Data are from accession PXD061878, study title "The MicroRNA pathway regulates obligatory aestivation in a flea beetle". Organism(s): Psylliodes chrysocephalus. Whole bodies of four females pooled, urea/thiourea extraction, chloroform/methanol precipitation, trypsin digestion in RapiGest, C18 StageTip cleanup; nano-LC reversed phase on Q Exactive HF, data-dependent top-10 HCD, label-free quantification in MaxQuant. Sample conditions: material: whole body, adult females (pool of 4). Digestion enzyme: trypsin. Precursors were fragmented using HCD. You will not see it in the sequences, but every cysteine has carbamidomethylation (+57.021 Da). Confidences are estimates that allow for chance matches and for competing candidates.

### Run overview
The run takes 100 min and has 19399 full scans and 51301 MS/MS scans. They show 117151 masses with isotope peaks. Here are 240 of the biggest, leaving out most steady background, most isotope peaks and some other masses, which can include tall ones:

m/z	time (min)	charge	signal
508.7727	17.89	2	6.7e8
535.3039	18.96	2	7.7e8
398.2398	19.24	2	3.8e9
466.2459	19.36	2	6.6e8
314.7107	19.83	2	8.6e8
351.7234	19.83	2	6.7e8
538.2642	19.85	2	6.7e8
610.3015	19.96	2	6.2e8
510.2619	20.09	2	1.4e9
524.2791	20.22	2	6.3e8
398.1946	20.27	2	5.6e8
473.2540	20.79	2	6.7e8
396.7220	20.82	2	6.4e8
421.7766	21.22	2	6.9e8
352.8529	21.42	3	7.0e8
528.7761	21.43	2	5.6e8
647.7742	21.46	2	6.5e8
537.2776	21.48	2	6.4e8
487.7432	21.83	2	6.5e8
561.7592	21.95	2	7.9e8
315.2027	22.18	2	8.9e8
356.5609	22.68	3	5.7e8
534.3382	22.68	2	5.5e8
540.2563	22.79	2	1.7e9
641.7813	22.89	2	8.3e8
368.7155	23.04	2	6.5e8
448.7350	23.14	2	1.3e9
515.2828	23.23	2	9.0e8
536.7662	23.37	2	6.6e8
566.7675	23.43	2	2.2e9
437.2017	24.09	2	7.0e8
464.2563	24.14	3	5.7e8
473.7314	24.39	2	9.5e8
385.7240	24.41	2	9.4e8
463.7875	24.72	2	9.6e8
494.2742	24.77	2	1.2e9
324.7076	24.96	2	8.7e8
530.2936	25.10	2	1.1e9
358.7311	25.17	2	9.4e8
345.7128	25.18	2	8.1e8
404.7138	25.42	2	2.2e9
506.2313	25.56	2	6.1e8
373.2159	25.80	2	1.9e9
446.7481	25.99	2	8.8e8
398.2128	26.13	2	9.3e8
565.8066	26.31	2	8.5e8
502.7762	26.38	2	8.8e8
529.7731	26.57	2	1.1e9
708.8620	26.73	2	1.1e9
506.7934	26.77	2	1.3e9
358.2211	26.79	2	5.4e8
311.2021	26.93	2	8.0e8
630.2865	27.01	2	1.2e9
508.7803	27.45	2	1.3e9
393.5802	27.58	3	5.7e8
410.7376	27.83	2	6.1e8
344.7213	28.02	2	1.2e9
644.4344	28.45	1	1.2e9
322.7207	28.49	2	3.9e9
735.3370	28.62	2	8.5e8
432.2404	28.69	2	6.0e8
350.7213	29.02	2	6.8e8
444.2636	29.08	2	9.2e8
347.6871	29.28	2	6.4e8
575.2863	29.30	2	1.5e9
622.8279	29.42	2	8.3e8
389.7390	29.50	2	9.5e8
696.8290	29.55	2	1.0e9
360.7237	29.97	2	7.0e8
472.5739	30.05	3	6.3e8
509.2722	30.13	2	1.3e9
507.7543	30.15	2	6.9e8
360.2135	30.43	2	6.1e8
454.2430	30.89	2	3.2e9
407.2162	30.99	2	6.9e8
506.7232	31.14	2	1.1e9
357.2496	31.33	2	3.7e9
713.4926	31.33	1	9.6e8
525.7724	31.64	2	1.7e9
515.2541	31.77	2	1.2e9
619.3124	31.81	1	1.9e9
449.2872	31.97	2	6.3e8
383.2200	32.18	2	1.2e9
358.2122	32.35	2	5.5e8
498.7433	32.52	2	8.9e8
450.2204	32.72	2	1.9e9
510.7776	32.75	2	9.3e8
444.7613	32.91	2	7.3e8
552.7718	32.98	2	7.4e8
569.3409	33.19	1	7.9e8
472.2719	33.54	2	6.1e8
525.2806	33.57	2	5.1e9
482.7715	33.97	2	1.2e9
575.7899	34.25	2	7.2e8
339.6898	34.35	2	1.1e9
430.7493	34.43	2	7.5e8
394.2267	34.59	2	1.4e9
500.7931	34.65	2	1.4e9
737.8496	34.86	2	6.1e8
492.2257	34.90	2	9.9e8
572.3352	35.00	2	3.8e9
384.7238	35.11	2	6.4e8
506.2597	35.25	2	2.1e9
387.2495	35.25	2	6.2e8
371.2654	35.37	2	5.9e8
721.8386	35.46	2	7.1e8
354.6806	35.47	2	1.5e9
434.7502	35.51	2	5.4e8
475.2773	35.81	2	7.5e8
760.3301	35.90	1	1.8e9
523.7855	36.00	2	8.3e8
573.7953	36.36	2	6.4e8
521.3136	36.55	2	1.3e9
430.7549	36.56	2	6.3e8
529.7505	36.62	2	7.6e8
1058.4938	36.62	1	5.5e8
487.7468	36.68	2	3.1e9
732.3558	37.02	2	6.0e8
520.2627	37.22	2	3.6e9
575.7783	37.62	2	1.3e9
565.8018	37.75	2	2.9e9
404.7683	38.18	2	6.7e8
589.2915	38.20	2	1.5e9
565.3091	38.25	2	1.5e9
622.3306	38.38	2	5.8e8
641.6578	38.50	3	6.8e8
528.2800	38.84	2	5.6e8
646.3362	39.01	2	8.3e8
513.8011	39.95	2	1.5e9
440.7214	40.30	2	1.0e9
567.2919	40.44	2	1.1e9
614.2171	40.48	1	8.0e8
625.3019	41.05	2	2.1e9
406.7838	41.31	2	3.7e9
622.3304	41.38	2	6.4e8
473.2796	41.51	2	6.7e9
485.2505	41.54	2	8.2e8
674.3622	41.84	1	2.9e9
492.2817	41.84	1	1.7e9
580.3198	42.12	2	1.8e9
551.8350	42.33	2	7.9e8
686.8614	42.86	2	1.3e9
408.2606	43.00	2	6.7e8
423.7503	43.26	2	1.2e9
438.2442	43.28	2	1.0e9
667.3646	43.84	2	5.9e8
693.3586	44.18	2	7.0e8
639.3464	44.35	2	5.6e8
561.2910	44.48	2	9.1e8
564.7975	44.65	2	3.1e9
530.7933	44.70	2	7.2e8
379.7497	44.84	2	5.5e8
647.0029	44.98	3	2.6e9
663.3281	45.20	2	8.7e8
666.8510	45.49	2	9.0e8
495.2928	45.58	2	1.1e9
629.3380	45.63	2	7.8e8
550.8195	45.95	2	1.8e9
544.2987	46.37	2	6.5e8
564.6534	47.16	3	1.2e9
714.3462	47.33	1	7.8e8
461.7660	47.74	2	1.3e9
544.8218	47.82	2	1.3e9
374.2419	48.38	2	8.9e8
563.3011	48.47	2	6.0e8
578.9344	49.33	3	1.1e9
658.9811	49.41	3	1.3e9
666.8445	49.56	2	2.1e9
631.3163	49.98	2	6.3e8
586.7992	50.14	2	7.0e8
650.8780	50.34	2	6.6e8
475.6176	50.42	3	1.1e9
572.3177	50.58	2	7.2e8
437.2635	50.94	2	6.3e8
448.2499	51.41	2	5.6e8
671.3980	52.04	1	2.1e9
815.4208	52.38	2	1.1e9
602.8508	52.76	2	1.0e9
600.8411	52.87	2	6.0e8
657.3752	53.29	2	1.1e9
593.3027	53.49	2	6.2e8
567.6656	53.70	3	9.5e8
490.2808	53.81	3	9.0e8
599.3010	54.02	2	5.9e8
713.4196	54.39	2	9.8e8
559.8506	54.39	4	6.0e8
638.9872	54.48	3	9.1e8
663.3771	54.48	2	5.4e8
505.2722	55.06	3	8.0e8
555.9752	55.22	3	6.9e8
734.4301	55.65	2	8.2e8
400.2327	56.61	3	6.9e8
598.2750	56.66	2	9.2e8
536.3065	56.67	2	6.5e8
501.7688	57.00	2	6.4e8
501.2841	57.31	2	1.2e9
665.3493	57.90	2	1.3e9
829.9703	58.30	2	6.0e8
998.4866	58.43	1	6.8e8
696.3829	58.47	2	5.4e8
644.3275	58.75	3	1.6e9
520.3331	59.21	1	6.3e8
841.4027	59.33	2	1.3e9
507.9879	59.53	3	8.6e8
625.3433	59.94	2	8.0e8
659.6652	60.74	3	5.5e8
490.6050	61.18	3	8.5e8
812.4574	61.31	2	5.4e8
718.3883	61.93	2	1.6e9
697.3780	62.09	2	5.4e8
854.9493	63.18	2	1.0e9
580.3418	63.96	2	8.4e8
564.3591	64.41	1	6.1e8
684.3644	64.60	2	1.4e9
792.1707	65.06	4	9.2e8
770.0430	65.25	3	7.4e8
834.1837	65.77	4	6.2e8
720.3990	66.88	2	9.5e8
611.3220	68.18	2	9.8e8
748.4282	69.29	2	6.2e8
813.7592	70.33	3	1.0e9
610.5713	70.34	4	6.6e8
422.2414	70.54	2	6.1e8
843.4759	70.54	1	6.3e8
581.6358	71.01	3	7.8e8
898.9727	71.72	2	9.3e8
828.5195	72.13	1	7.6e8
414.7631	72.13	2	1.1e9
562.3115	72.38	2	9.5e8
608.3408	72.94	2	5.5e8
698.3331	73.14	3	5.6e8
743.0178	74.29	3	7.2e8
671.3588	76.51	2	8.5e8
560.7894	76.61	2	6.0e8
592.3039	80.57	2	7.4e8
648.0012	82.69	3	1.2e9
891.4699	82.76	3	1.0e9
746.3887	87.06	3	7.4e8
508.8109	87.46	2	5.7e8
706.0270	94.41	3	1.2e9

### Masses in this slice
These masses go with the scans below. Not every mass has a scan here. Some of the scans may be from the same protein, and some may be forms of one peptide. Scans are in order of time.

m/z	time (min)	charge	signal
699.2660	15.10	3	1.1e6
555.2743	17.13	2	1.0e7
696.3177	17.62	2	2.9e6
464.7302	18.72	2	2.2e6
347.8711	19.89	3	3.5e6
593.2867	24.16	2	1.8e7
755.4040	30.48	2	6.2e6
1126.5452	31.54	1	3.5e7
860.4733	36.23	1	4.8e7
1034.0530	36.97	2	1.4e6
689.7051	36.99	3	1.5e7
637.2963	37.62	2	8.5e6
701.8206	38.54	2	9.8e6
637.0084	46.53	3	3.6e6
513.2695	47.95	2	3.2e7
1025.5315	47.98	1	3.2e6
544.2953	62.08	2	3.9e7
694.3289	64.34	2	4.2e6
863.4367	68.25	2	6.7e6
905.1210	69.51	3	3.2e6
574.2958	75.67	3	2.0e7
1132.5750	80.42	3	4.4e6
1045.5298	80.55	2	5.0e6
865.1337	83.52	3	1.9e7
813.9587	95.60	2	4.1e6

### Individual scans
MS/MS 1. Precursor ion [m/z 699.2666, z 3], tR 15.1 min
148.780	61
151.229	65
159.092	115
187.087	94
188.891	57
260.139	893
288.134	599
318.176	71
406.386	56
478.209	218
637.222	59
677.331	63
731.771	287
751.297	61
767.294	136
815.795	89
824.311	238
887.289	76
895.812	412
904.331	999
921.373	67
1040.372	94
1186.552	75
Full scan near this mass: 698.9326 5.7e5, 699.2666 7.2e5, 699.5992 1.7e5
Explained peaks:
* 318.176 = y3
* 478.209 = y4
* 751.297 = y7
* 1040.372 = y9
* 731.771 = y13(2+)
* 767.294 = y14(2+)
* 824.311 = y15(2+)
* 904.331 = y16(2+)
* 288.134 = b2
* 815.795 = y15-NH3(2+)
* 895.812 = y16-NH3(2+)
* 260.139 = a2
* 159.092 = immonium W
Proposed peptide: TWCNAGNNHCETGDCGNK isolated at M+1, fairly high, 90%
Source protein: Thaumatin-like protein (PSYICH_LOCUS2638, A0A9P0CM51)

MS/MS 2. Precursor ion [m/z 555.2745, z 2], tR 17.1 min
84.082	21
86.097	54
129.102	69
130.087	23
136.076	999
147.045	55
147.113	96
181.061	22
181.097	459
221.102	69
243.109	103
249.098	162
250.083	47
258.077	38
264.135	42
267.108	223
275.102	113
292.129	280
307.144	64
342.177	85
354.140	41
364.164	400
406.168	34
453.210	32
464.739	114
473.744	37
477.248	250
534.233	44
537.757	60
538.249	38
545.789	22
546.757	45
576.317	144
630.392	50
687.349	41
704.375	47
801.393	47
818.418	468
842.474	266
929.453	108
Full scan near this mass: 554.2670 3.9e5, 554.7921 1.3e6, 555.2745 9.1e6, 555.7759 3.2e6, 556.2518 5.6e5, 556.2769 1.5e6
Explained peaks:
* 147.113 = y1
* 307.144 = y2
* 364.164 = y3
* 477.248 = y4
* 576.317 = y5
* 704.375 = y6
* 818.418 = y7
* 473.744 = y8(2+)
* 292.129 = b2
* 406.168 = b3
* 534.233 = b4
* 129.102 = y1-H2O
* 130.087 = y1-NH3
* 687.349 = y6-NH3
* 801.393 = y7-NH3
* 929.453 = y8-NH3
* 275.102 = b2-NH3
* 264.135 = a2
* 546.757 = p-NH3(2+)
* 243.109 = int(QN)
* 342.177 = int(NQV)
* 84.082 = immonium K-NH3
* 86.097 = immonium L/I
* 136.076 = immonium Y
Proposed peptide: YQNQVIGCK, high, 99%
Source protein: Thaumatin-like protein (PSYICH_LOCUS2638, A0A9P0CM51)

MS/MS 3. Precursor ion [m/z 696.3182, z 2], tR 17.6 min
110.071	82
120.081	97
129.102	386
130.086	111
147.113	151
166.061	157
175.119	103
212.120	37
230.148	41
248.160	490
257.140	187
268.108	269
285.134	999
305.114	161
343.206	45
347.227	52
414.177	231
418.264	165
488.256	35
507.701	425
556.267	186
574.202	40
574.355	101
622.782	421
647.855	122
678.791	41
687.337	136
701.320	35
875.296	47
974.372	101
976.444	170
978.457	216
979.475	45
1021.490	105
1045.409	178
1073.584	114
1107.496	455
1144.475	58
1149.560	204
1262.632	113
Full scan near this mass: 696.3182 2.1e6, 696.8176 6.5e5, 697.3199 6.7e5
Explained peaks:
* 147.113 = y1
* 248.160 = y2
* 347.227 = y3
* 418.264 = y4
* 574.355 = y6
* 978.457 = y9
* 1107.496 = y10
* 622.782 = y11(2+)
* 285.134 = b2
* 414.177 = b3
* 574.202 = b4
* 875.296 = b7
* 974.372 = b8
* 1045.409 = b9
* 1144.475 = b10
* 129.102 = y1-H2O
* 130.086 = y1-NH3
* 230.148 = y2-H2O
* 257.140 = a2
* 110.071 = immonium H
* 120.081 = immonium F
Proposed peptide: FHECEDGVAVTK, high, 99%
Source protein: Chitin-binding type-2 domain-containing protein (PSYICH_LOCUS1963, A0A9P0G3C1)

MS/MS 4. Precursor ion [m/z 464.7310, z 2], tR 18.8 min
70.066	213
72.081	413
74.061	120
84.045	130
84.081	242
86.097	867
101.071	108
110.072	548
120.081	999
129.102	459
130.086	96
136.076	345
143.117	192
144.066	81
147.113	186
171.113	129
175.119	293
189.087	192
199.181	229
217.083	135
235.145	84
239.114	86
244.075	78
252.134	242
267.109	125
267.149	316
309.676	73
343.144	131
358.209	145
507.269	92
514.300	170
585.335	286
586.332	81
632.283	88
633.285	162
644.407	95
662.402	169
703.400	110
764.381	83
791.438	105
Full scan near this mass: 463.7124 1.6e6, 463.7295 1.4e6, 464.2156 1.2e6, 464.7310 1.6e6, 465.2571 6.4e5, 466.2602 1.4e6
Explained peaks: nothing assigned
Proposed peptide: unknown

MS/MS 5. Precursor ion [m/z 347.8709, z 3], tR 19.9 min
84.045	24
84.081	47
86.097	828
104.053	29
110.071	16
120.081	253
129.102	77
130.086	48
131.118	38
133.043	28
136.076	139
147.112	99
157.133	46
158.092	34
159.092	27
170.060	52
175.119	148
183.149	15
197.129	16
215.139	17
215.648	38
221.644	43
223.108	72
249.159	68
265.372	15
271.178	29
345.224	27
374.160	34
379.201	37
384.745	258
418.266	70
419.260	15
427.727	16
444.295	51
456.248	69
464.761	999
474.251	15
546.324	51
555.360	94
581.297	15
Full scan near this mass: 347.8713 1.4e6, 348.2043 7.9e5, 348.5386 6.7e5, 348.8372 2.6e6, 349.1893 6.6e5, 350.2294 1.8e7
Explained peaks:
* 175.119 = y1
* 345.224 = y3
* 555.360 = y5
* 384.745 = y7(2+)
* 464.761 = y8(2+)
* 158.092 = y1-NH3
* 271.178 = y2-NH3
* 456.248 = y8-NH3(2+)
* 374.160 = int(CGR)
* 86.097 = immonium L/I
* 133.043 = immonium C(cam)
Proposed peptide: ICGRPLGLR, high, 99%
Source protein: Strictosidine synthase conserved region domain-containing protein (PSYICH_LOCUS11366, A0A9P0D256)

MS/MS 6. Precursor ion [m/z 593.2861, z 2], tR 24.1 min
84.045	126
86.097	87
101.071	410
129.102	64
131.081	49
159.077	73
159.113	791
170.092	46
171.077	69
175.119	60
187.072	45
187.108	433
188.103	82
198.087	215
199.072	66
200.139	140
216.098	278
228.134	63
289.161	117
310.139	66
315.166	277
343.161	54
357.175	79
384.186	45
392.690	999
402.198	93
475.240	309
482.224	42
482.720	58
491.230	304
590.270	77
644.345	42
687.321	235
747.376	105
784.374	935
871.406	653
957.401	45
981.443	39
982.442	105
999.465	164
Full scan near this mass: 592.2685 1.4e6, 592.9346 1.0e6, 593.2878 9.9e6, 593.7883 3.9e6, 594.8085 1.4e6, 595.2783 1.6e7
Explained peaks:
* 175.119 = y1
* 289.161 = y3
* 475.240 = y4
* 590.270 = y5
* 687.321 = y6
* 784.374 = y7
* 392.690 = y7(2+)
* 871.406 = y8
* 999.465 = y9
* 187.108 = b2
* 315.166 = b3
* 402.198 = b4
* 982.442 = y9-NH3
* 491.230 = y9-H2O(2+)
* 384.186 = b4-H2O
* 482.224 = b5-NH3
* 159.113 = a2
* 188.103 = int(QS-CO)
* 198.087 = int(QS-H2O)
* 200.139 = int(VQ-CO)
* 216.098 = int(QS)
* 228.134 = int(VQ)
* 310.139 = int(PPD)
* 84.045 = immonium Q-NH3
* 101.071 = immonium Q
Proposed peptide: SVQSPPDWGGR, high, 99%
Source protein: Thaumatin-like protein (PSYICH_LOCUS2638, A0A9P0CM51)

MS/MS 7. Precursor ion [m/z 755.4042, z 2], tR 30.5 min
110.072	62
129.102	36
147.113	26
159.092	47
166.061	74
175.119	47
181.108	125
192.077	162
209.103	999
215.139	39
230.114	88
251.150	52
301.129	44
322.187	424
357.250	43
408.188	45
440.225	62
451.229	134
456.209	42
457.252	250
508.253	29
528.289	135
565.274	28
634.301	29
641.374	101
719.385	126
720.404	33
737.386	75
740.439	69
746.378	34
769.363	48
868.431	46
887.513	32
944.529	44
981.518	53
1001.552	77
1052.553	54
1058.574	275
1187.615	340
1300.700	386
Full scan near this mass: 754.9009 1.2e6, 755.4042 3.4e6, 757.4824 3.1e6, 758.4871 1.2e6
Explained peaks:
* 175.119 = y1
* 457.252 = y4
* 528.289 = y5
* 641.374 = y6
* 740.439 = y7
* 887.513 = y8
* 944.529 = y9
* 1001.552 = y10
* 1058.574 = y11
* 1187.615 = y12
* 1300.700 = y13
* 719.385 = y14(2+)
* 209.103 = b2
* 322.187 = b3
* 451.229 = b4
* 508.253 = b5
* 565.274 = b6
* 769.363 = b8
* 868.431 = b9
* 981.518 = b10
* 1052.553 = b11
* 440.225 = y4-NH3
* 181.108 = a2
* 251.150 = int(HL)
* 110.072 = immonium H
Proposed peptide: AHLEGGGFVLAPGQR isolated at M+1, high, 99%
Source protein: Thaumatin-like protein (PSYICH_LOCUS2638, A0A9P0CM51)

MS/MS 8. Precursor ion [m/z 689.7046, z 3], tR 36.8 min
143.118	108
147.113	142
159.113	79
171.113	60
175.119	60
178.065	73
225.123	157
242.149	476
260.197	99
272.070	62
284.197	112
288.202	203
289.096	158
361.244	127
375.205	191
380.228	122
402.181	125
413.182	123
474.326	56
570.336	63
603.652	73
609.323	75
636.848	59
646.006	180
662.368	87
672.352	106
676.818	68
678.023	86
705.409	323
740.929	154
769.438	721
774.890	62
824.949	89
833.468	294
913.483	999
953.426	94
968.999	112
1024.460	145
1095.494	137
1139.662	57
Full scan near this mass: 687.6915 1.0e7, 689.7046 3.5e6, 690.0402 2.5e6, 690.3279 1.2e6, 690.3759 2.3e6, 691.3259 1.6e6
Explained peaks:
* 147.113 = y1
* 260.197 = y2
* 361.244 = y3
* 474.326 = y4
* 1139.662 = y11
* 570.336 = y11(2+)
* 705.409 = y14(2+)
* 740.929 = y15(2+)
* 769.438 = y16(2+)
* 833.468 = y17(2+)
* 913.483 = y18(2+)
* 609.323 = y18(3+)
* 242.149 = b2
* 402.181 = b3
* 824.949 = y17-NH3(2+)
* 968.999 = y19-NH3(2+)
* 225.123 = b2-NH3
* 289.096 = int(QC)
Proposed peptide: LQCQGAGGRPPASLAEITLK, high, 99%
Source protein: Thaumatin-like protein (PSYICH_LOCUS2638, A0A9P0CM51)

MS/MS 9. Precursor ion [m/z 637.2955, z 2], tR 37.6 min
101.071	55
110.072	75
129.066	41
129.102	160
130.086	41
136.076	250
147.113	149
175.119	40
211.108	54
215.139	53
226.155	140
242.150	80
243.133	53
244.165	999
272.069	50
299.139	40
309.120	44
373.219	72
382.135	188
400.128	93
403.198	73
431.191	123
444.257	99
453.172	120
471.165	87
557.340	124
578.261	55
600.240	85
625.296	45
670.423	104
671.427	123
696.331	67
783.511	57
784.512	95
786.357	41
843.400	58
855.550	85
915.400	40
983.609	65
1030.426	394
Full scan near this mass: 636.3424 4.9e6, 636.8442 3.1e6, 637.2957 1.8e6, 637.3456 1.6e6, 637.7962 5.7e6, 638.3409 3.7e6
Explained peaks:
* 147.113 = y1
* 244.165 = y2
* 625.296 = y5
* 696.331 = y6
* 843.400 = y7
* 211.108 = b2
* 431.191 = b4
* 578.261 = b5
* 786.357 = b7
* 915.400 = b8
* 1030.426 = b9
* 129.102 = y1-H2O
* 130.086 = y1-NH3
* 226.155 = y2-H2O
* 403.198 = a4
* 382.135 = int(HED)
* 453.172 = int(AHED)
* 110.072 = immonium H
* 136.076 = immonium Y
Proposed peptide: LN[Ammonia-loss]GYFAHEDPK, medium, 70%
Source protein: Chitin-binding type-2 domain-containing protein (PSYICH_LOCUS1963, A0A9P0G3C1), if the peptide is right

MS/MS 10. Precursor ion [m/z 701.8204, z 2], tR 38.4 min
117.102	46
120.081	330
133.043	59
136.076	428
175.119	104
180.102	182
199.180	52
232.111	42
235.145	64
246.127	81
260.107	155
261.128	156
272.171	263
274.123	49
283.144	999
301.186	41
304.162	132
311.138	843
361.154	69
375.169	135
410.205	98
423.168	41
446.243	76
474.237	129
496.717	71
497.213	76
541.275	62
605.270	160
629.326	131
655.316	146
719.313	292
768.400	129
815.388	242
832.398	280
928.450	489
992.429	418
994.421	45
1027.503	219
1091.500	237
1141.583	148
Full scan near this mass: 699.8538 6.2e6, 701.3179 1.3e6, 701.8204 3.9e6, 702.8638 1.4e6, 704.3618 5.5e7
Explained peaks:
* 175.119 = y1
* 272.171 = y2
* 605.270 = y5
* 719.313 = y6
* 832.398 = y7
* 992.429 = y8
* 496.717 = y8(2+)
* 1091.500 = y9
* 311.138 = b2
* 410.205 = b3
* 541.275 = y5-CH4SO
* 655.316 = y6-CH4SO
* 768.400 = y7-CH4SO
* 1027.503 = y9-CH4SO
* 283.144 = a2
* 232.111 = int(VC-CO)
* 246.127 = int(CL-CO)
* 260.107 = int(VC)
* 274.123 = int(CL)
* 423.168 = int(YVC)
* 120.081 = immonium F
* 133.043 = immonium C(cam)
* 136.076 = immonium Y
Proposed peptide: FYVCLNGM[Oxidation]EPR isolated at M+1, high, 99%
Source protein: Chitin-binding type-2 domain-containing protein (PSYICH_LOCUS1963, A0A9P0G3C1)

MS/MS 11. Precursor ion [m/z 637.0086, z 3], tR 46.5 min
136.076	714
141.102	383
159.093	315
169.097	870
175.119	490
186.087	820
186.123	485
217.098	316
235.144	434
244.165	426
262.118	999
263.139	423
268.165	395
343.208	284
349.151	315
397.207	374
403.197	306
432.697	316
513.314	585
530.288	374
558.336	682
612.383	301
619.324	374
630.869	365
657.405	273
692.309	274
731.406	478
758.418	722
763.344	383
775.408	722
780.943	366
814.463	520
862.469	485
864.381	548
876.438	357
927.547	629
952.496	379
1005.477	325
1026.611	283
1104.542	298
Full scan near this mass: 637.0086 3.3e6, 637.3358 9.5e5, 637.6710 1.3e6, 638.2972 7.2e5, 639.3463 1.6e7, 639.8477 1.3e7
Explained peaks:
* 175.119 = y1
* 343.208 = y3
* 513.314 = y5
* 612.383 = y6
* 814.463 = y8
* 927.547 = y9
* 1026.611 = y10
* 630.869 = y12(2+)
* 731.406 = y14(2+)
* 780.943 = y15(2+)
* 862.469 = y16(2+)
* 186.087 = b2
* 349.151 = b3
* 141.102 = int(PA-CO)
* 169.097 = int(PA)
* 235.144 = int(YV-CO)
* 263.139 = int(YV)
* 268.165 = int(GLP)
* 136.076 = immonium Y
Proposed peptide: ANYVNSPHVIAMVGLPAR, high, 99%
Source protein: 6-phosphofructo-2-kinase domain-containing protein (PSYICH_LOCUS3640, A0A9P0CM16)

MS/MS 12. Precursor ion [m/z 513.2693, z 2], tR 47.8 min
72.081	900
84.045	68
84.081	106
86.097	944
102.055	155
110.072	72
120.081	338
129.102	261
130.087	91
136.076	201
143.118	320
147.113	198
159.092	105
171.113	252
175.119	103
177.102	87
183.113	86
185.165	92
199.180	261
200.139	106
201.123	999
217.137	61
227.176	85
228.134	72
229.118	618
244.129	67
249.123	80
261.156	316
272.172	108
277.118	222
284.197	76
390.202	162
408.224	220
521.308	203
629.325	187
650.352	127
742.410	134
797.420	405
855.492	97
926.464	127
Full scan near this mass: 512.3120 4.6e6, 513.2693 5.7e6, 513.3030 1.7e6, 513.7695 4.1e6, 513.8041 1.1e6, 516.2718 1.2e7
Explained peaks:
* 147.113 = y1
* 261.156 = y2
* 408.224 = y3
* 521.308 = y4
* 650.352 = y5
* 797.420 = y6
* 926.464 = y7
* 229.118 = b2
* 129.102 = y1-H2O
* 130.087 = y1-NH3
* 244.129 = y2-NH3
* 201.123 = a2
* 249.123 = int(EF-CO)
* 277.118 = int(EF)
* 390.202 = int(FEI)
* 72.081 = immonium V
* 84.045 = immonium E-H2O
* 84.081 = immonium K-NH3
* 86.097 = immonium L/I
* 102.055 = immonium E
* 120.081 = immonium F
Proposed peptide: VEFEIFNK, high, 99%
Source protein: Thaumatin-like protein (PSYICH_LOCUS2638, A0A9P0CM51)

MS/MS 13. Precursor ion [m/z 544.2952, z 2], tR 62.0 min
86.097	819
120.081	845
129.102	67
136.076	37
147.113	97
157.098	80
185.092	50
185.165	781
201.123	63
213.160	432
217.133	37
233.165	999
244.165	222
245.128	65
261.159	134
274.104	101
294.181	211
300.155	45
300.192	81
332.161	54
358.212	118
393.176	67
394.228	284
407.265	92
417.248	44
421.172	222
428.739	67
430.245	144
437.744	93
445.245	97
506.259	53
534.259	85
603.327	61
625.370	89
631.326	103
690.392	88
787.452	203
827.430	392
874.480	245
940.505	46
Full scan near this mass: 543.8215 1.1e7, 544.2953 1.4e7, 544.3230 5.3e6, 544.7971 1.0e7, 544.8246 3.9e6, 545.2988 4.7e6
Explained peaks:
* 147.113 = y1
* 294.181 = y2
* 407.265 = y3
* 625.370 = y5
* 827.430 = y7
* 940.505 = y8
* 261.159 = b2
* 534.259 = b5
* 129.102 = y1-H2O
* 233.165 = a2
* 506.259 = a5
* 201.123 = int(IS)
* 274.104 = int(SDA)
* 421.172 = int(SDAF)
* 86.097 = immonium L/I
* 120.081 = immonium F
Proposed peptide: FISDAFIFK, high, 99%
Source protein: Strictosidine synthase conserved region domain-containing protein (PSYICH_LOCUS11366, A0A9P0D256)
Probable co-eluting peptide: VLSPFLWPK, charge 2, m/z 543.82; its peaks: b2 213.160, y2 244.165, b3 300.192, y3 430.245, y5 690.392, y6 787.452, y7 874.480

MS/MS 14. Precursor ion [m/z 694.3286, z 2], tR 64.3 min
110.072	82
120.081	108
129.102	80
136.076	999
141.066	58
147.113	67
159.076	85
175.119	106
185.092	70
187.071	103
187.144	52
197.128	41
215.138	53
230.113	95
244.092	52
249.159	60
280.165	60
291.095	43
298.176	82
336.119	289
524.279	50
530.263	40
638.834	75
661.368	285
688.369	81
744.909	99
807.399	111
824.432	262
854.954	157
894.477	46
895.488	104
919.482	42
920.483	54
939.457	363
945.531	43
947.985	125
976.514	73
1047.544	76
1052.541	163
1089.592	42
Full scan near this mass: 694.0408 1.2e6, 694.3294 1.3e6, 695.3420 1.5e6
Explained peaks:
* 175.119 = y1
* 661.368 = y5
* 824.432 = y6
* 939.457 = y7
* 1052.541 = y8
* 336.119 = b3
* 807.399 = y6-NH3
* 120.081 = immonium F
* 136.076 = immonium Y
Proposed peptide: DGYIDYPEFIR, high, 99%
Source protein: EF-hand domain-containing protein (PSYICH_LOCUS2094, A0A9P0CIP6)

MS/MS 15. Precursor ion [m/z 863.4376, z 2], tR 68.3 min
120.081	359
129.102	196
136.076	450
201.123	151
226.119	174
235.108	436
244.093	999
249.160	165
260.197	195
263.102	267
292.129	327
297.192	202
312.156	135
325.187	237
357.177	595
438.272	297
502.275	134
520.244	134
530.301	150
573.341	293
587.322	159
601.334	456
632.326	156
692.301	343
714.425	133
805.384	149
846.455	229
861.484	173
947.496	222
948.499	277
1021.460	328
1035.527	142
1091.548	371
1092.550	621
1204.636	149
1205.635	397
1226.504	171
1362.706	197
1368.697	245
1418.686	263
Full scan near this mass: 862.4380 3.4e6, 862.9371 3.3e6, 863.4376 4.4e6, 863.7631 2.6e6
Explained peaks:
* 947.496 = y8
* 1091.548 = y10
* 1204.636 = y11
* 244.093 = b2
* 357.177 = b3
* 520.244 = b4
* 325.187 = int(PIN)
* 136.076 = immonium Y
* 948.499 = y8 13C
* 1092.550 = y10 13C
* 1205.635 = y11 13C
Proposed peptide: DQLYLGSPINDYIGR isolated at M+2, medium, 80%
Source protein: Strictosidine synthase conserved region domain-containing protein (PSYICH_LOCUS11366, A0A9P0D256), if the peptide is right

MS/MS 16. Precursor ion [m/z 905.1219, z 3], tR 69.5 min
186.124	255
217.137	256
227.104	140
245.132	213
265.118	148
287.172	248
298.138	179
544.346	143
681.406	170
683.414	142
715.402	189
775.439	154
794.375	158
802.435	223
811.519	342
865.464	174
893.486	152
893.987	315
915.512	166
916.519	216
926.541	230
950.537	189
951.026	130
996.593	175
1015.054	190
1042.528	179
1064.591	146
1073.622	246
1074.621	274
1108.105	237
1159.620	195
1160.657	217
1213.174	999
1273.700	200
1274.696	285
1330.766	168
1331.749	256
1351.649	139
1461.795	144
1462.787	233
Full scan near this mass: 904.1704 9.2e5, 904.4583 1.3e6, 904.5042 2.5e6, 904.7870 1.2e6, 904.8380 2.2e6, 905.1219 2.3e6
Explained peaks:
* 544.346 = y6
* 681.406 = y7
* 996.593 = y10
* 245.132 = b2
* 217.137 = a2
Proposed peptide: LMSPEAFAEYNGELYTTLHGGVIAK isolated at M+2, low, 50%; alternatively LMSPEAFAEYN[Deamidated]GELYTTLHGGVIAK isolated at M+1, very low, 10%
Source protein: Strictosidine synthase conserved region domain-containing protein (PSYICH_LOCUS11366, A0A9P0D256), if the peptide is right

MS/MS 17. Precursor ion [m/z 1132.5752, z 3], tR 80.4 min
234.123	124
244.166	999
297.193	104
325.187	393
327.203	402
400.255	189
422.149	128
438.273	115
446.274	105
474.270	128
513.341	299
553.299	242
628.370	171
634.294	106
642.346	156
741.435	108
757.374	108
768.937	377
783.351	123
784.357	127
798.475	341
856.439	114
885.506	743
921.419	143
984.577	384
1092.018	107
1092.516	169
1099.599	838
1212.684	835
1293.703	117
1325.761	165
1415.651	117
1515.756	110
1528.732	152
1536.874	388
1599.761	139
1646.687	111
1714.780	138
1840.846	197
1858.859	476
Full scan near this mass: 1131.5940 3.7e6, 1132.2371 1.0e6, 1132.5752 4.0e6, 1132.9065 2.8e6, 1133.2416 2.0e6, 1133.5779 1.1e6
Explained peaks:
* 244.166 = y2
* 400.255 = y4
* 513.341 = y5
* 628.370 = y6
* 798.475 = y8
* 885.506 = y9
* 984.577 = y10
* 1099.599 = y11
* 1212.684 = y12
* 1325.761 = y13
* 1536.874 = y15
* 768.937 = y15(2+)
* 327.203 = b3
* 474.270 = b4
* 1415.651 = b12
* 1528.732 = b13
* 1599.761 = b14
* 1714.780 = b15
* 1858.859 = b17
* 1092.018 = b20(2+)
* 1840.846 = b17-H2O
* 921.419 = b17-NH3(2+)
* 446.274 = a4
* 325.187 = int(PNI)
* 422.149 = int(NFC)
* 438.273 = int(PNIL)
* 553.299 = int(PNILD)
* 1092.516 = b20(2+) 13C
Proposed peptide: LVNFCLSSPHMEIADGSPNILDVSGLDLGVPK isolated at M+1, high, 99%
Source protein: TROVE domain-containing protein (PSYICH_LOCUS1991, A0A9P0CDW5)

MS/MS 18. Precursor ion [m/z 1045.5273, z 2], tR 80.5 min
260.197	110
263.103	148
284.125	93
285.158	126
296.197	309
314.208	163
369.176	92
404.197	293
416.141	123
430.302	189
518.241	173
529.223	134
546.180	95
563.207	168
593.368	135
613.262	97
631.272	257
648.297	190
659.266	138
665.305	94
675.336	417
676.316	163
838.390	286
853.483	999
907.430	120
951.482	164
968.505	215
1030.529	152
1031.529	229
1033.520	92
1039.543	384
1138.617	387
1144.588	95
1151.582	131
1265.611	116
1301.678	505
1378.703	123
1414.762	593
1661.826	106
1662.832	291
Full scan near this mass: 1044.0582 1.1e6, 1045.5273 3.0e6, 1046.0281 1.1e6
Explained peaks:
* 260.197 = y2
* 430.302 = y4
* 593.368 = y5
* 853.483 = y7
* 968.505 = y8
* 1039.543 = y9
* 1138.617 = y10
* 1301.678 = y11
* 1414.762 = y12
* 263.103 = b2
* 563.207 = b5
* 951.482 = y8-NH3
* 546.180 = b5-NH3
* 659.266 = b6-NH3
* 284.125 = int(ADP)
* 285.158 = int(NGI)
* 416.141 = int(DENG)
Proposed peptide: FDENGILYVADPYYGILK, high, 99%
Source protein: Strictosidine synthase conserved region domain-containing protein (PSYICH_LOCUS11366, A0A9P0D256)

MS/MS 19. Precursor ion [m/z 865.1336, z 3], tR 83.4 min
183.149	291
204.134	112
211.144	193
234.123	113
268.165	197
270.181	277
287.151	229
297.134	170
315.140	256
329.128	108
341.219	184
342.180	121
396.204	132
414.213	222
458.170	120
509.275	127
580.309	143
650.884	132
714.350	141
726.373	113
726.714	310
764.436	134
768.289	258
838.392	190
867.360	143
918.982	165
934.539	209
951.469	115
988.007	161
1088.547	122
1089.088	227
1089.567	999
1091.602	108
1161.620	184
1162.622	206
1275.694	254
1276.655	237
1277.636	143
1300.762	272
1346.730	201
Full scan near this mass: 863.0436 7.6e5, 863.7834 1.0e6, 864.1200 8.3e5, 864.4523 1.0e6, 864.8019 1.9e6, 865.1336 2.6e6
Explained peaks:
* 838.392 = y7
* 951.469 = y8
* 1161.620 = y10
* 1276.655 = y11
* 1088.547 = b9
* 1162.622 = y10 13C
Proposed peptide: IFKDEELVNLIDPILTVDDFNK isolated at M+3, low, 60%
Source protein: EF-hand domain-containing protein (PSYICH_LOCUS2094, A0A9P0CIP6), if the peptide is right

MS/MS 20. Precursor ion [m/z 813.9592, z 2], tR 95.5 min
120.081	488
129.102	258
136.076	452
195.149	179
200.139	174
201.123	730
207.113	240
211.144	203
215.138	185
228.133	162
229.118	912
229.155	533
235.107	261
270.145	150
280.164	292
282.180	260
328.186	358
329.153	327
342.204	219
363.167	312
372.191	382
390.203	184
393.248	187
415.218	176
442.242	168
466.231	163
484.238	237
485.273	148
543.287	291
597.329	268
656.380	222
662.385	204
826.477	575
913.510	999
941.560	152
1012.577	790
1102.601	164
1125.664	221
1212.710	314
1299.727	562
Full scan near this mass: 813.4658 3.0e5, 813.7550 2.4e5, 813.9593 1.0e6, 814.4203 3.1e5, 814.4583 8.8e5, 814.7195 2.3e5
Explained peaks: nothing assigned
Proposed peptide: not identified

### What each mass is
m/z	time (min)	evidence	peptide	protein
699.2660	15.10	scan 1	TWCNAGNNHCETGDCGNK isolated at M+1	Thaumatin-like protein (A0A9P0CM51)
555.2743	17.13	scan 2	YQNQVIGCK	Thaumatin-like protein (A0A9P0CM51)
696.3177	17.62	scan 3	FHECEDGVAVTK	Chitin-binding type-2 domain-containing protein (A0A9P0G3C1)
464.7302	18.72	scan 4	unknown	-
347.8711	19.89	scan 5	ICGRPLGLR	Strictosidine synthase conserved region domain-containing protein (A0A9P0D256)
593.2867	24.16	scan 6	SVQSPPDWGGR	Thaumatin-like protein (A0A9P0CM51)
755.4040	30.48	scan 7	AHLEGGGFVLAPGQR isolated at M+1	Thaumatin-like protein (A0A9P0CM51)
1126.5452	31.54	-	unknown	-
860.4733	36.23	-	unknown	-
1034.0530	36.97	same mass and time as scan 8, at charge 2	LQCQGAGGRPPASLAEITLK	Thaumatin-like protein (A0A9P0CM51)
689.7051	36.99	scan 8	LQCQGAGGRPPASLAEITLK	Thaumatin-like protein (A0A9P0CM51)
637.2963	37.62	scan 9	LN[Ammonia-loss]GYFAHEDPK (uncertain)	Chitin-binding type-2 domain-containing protein (A0A9P0G3C1), if the peptide is right
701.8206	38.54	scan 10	FYVCLNGM[Oxidation]EPR isolated at M+1	Chitin-binding type-2 domain-containing protein (A0A9P0G3C1)
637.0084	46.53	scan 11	ANYVNSPHVIAMVGLPAR	6-phosphofructo-2-kinase domain-containing protein (A0A9P0CM16)
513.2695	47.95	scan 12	VEFEIFNK	Thaumatin-like protein (A0A9P0CM51)
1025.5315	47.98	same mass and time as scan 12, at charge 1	VEFEIFNK	Thaumatin-like protein (A0A9P0CM51)
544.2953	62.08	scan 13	FISDAFIFK	Strictosidine synthase conserved region domain-containing protein (A0A9P0D256)
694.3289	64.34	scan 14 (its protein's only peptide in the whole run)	DGYIDYPEFIR	EF-hand domain-containing protein (A0A9P0CIP6) (rests on one peptide)
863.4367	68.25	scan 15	DQLYLGSPINDYIGR isolated at M+2 (uncertain)	Strictosidine synthase conserved region domain-containing protein (A0A9P0D256), if the peptide is right
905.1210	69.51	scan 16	LMSPEAFAEYNGELYTTLHGGVIAK isolated at M+2 (uncertain)	Strictosidine synthase conserved region domain-containing protein (A0A9P0D256), if the peptide is right
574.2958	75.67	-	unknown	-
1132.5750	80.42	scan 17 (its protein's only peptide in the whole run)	LVNFCLSSPHMEIADGSPNILDVSGLDLGVPK isolated at M+1	TROVE domain-containing protein (A0A9P0CDW5) (rests on one peptide)
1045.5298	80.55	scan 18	FDENGILYVADPYYGILK	Strictosidine synthase conserved region domain-containing protein (A0A9P0D256)
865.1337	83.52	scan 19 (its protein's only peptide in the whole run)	IFKDEELVNLIDPILTVDDFNK isolated at M+3 (uncertain)	EF-hand domain-containing protein (A0A9P0CIP6), if the peptide is right (rests on one peptide)
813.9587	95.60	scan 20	unknown	-

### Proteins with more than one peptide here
- Scans 1, 2, 6, 7, 8 and 12: 6 peptides of Thaumatin-like protein (PSYICH_LOCUS2638, A0A9P0CM51). These scans cover residues 17-24, 40-54, 56-66, 71-108 and 165-173 of its 447 residues.
- Scans 3 and 10: 2 peptides of Chitin-binding type-2 domain-containing protein (PSYICH_LOCUS1963, A0A9P0G3C1). These scans cover residues 36-47 and 183-193 of its 238 residues. Scan 9 may belong here too.
- Scans 5, 13 and 18: 3 peptides of Strictosidine synthase conserved region domain-containing protein (PSYICH_LOCUS11366, A0A9P0D256). These scans cover residues 114-140 and 378-386 of its 615 residues. Scans 15 and 16 may belong here too.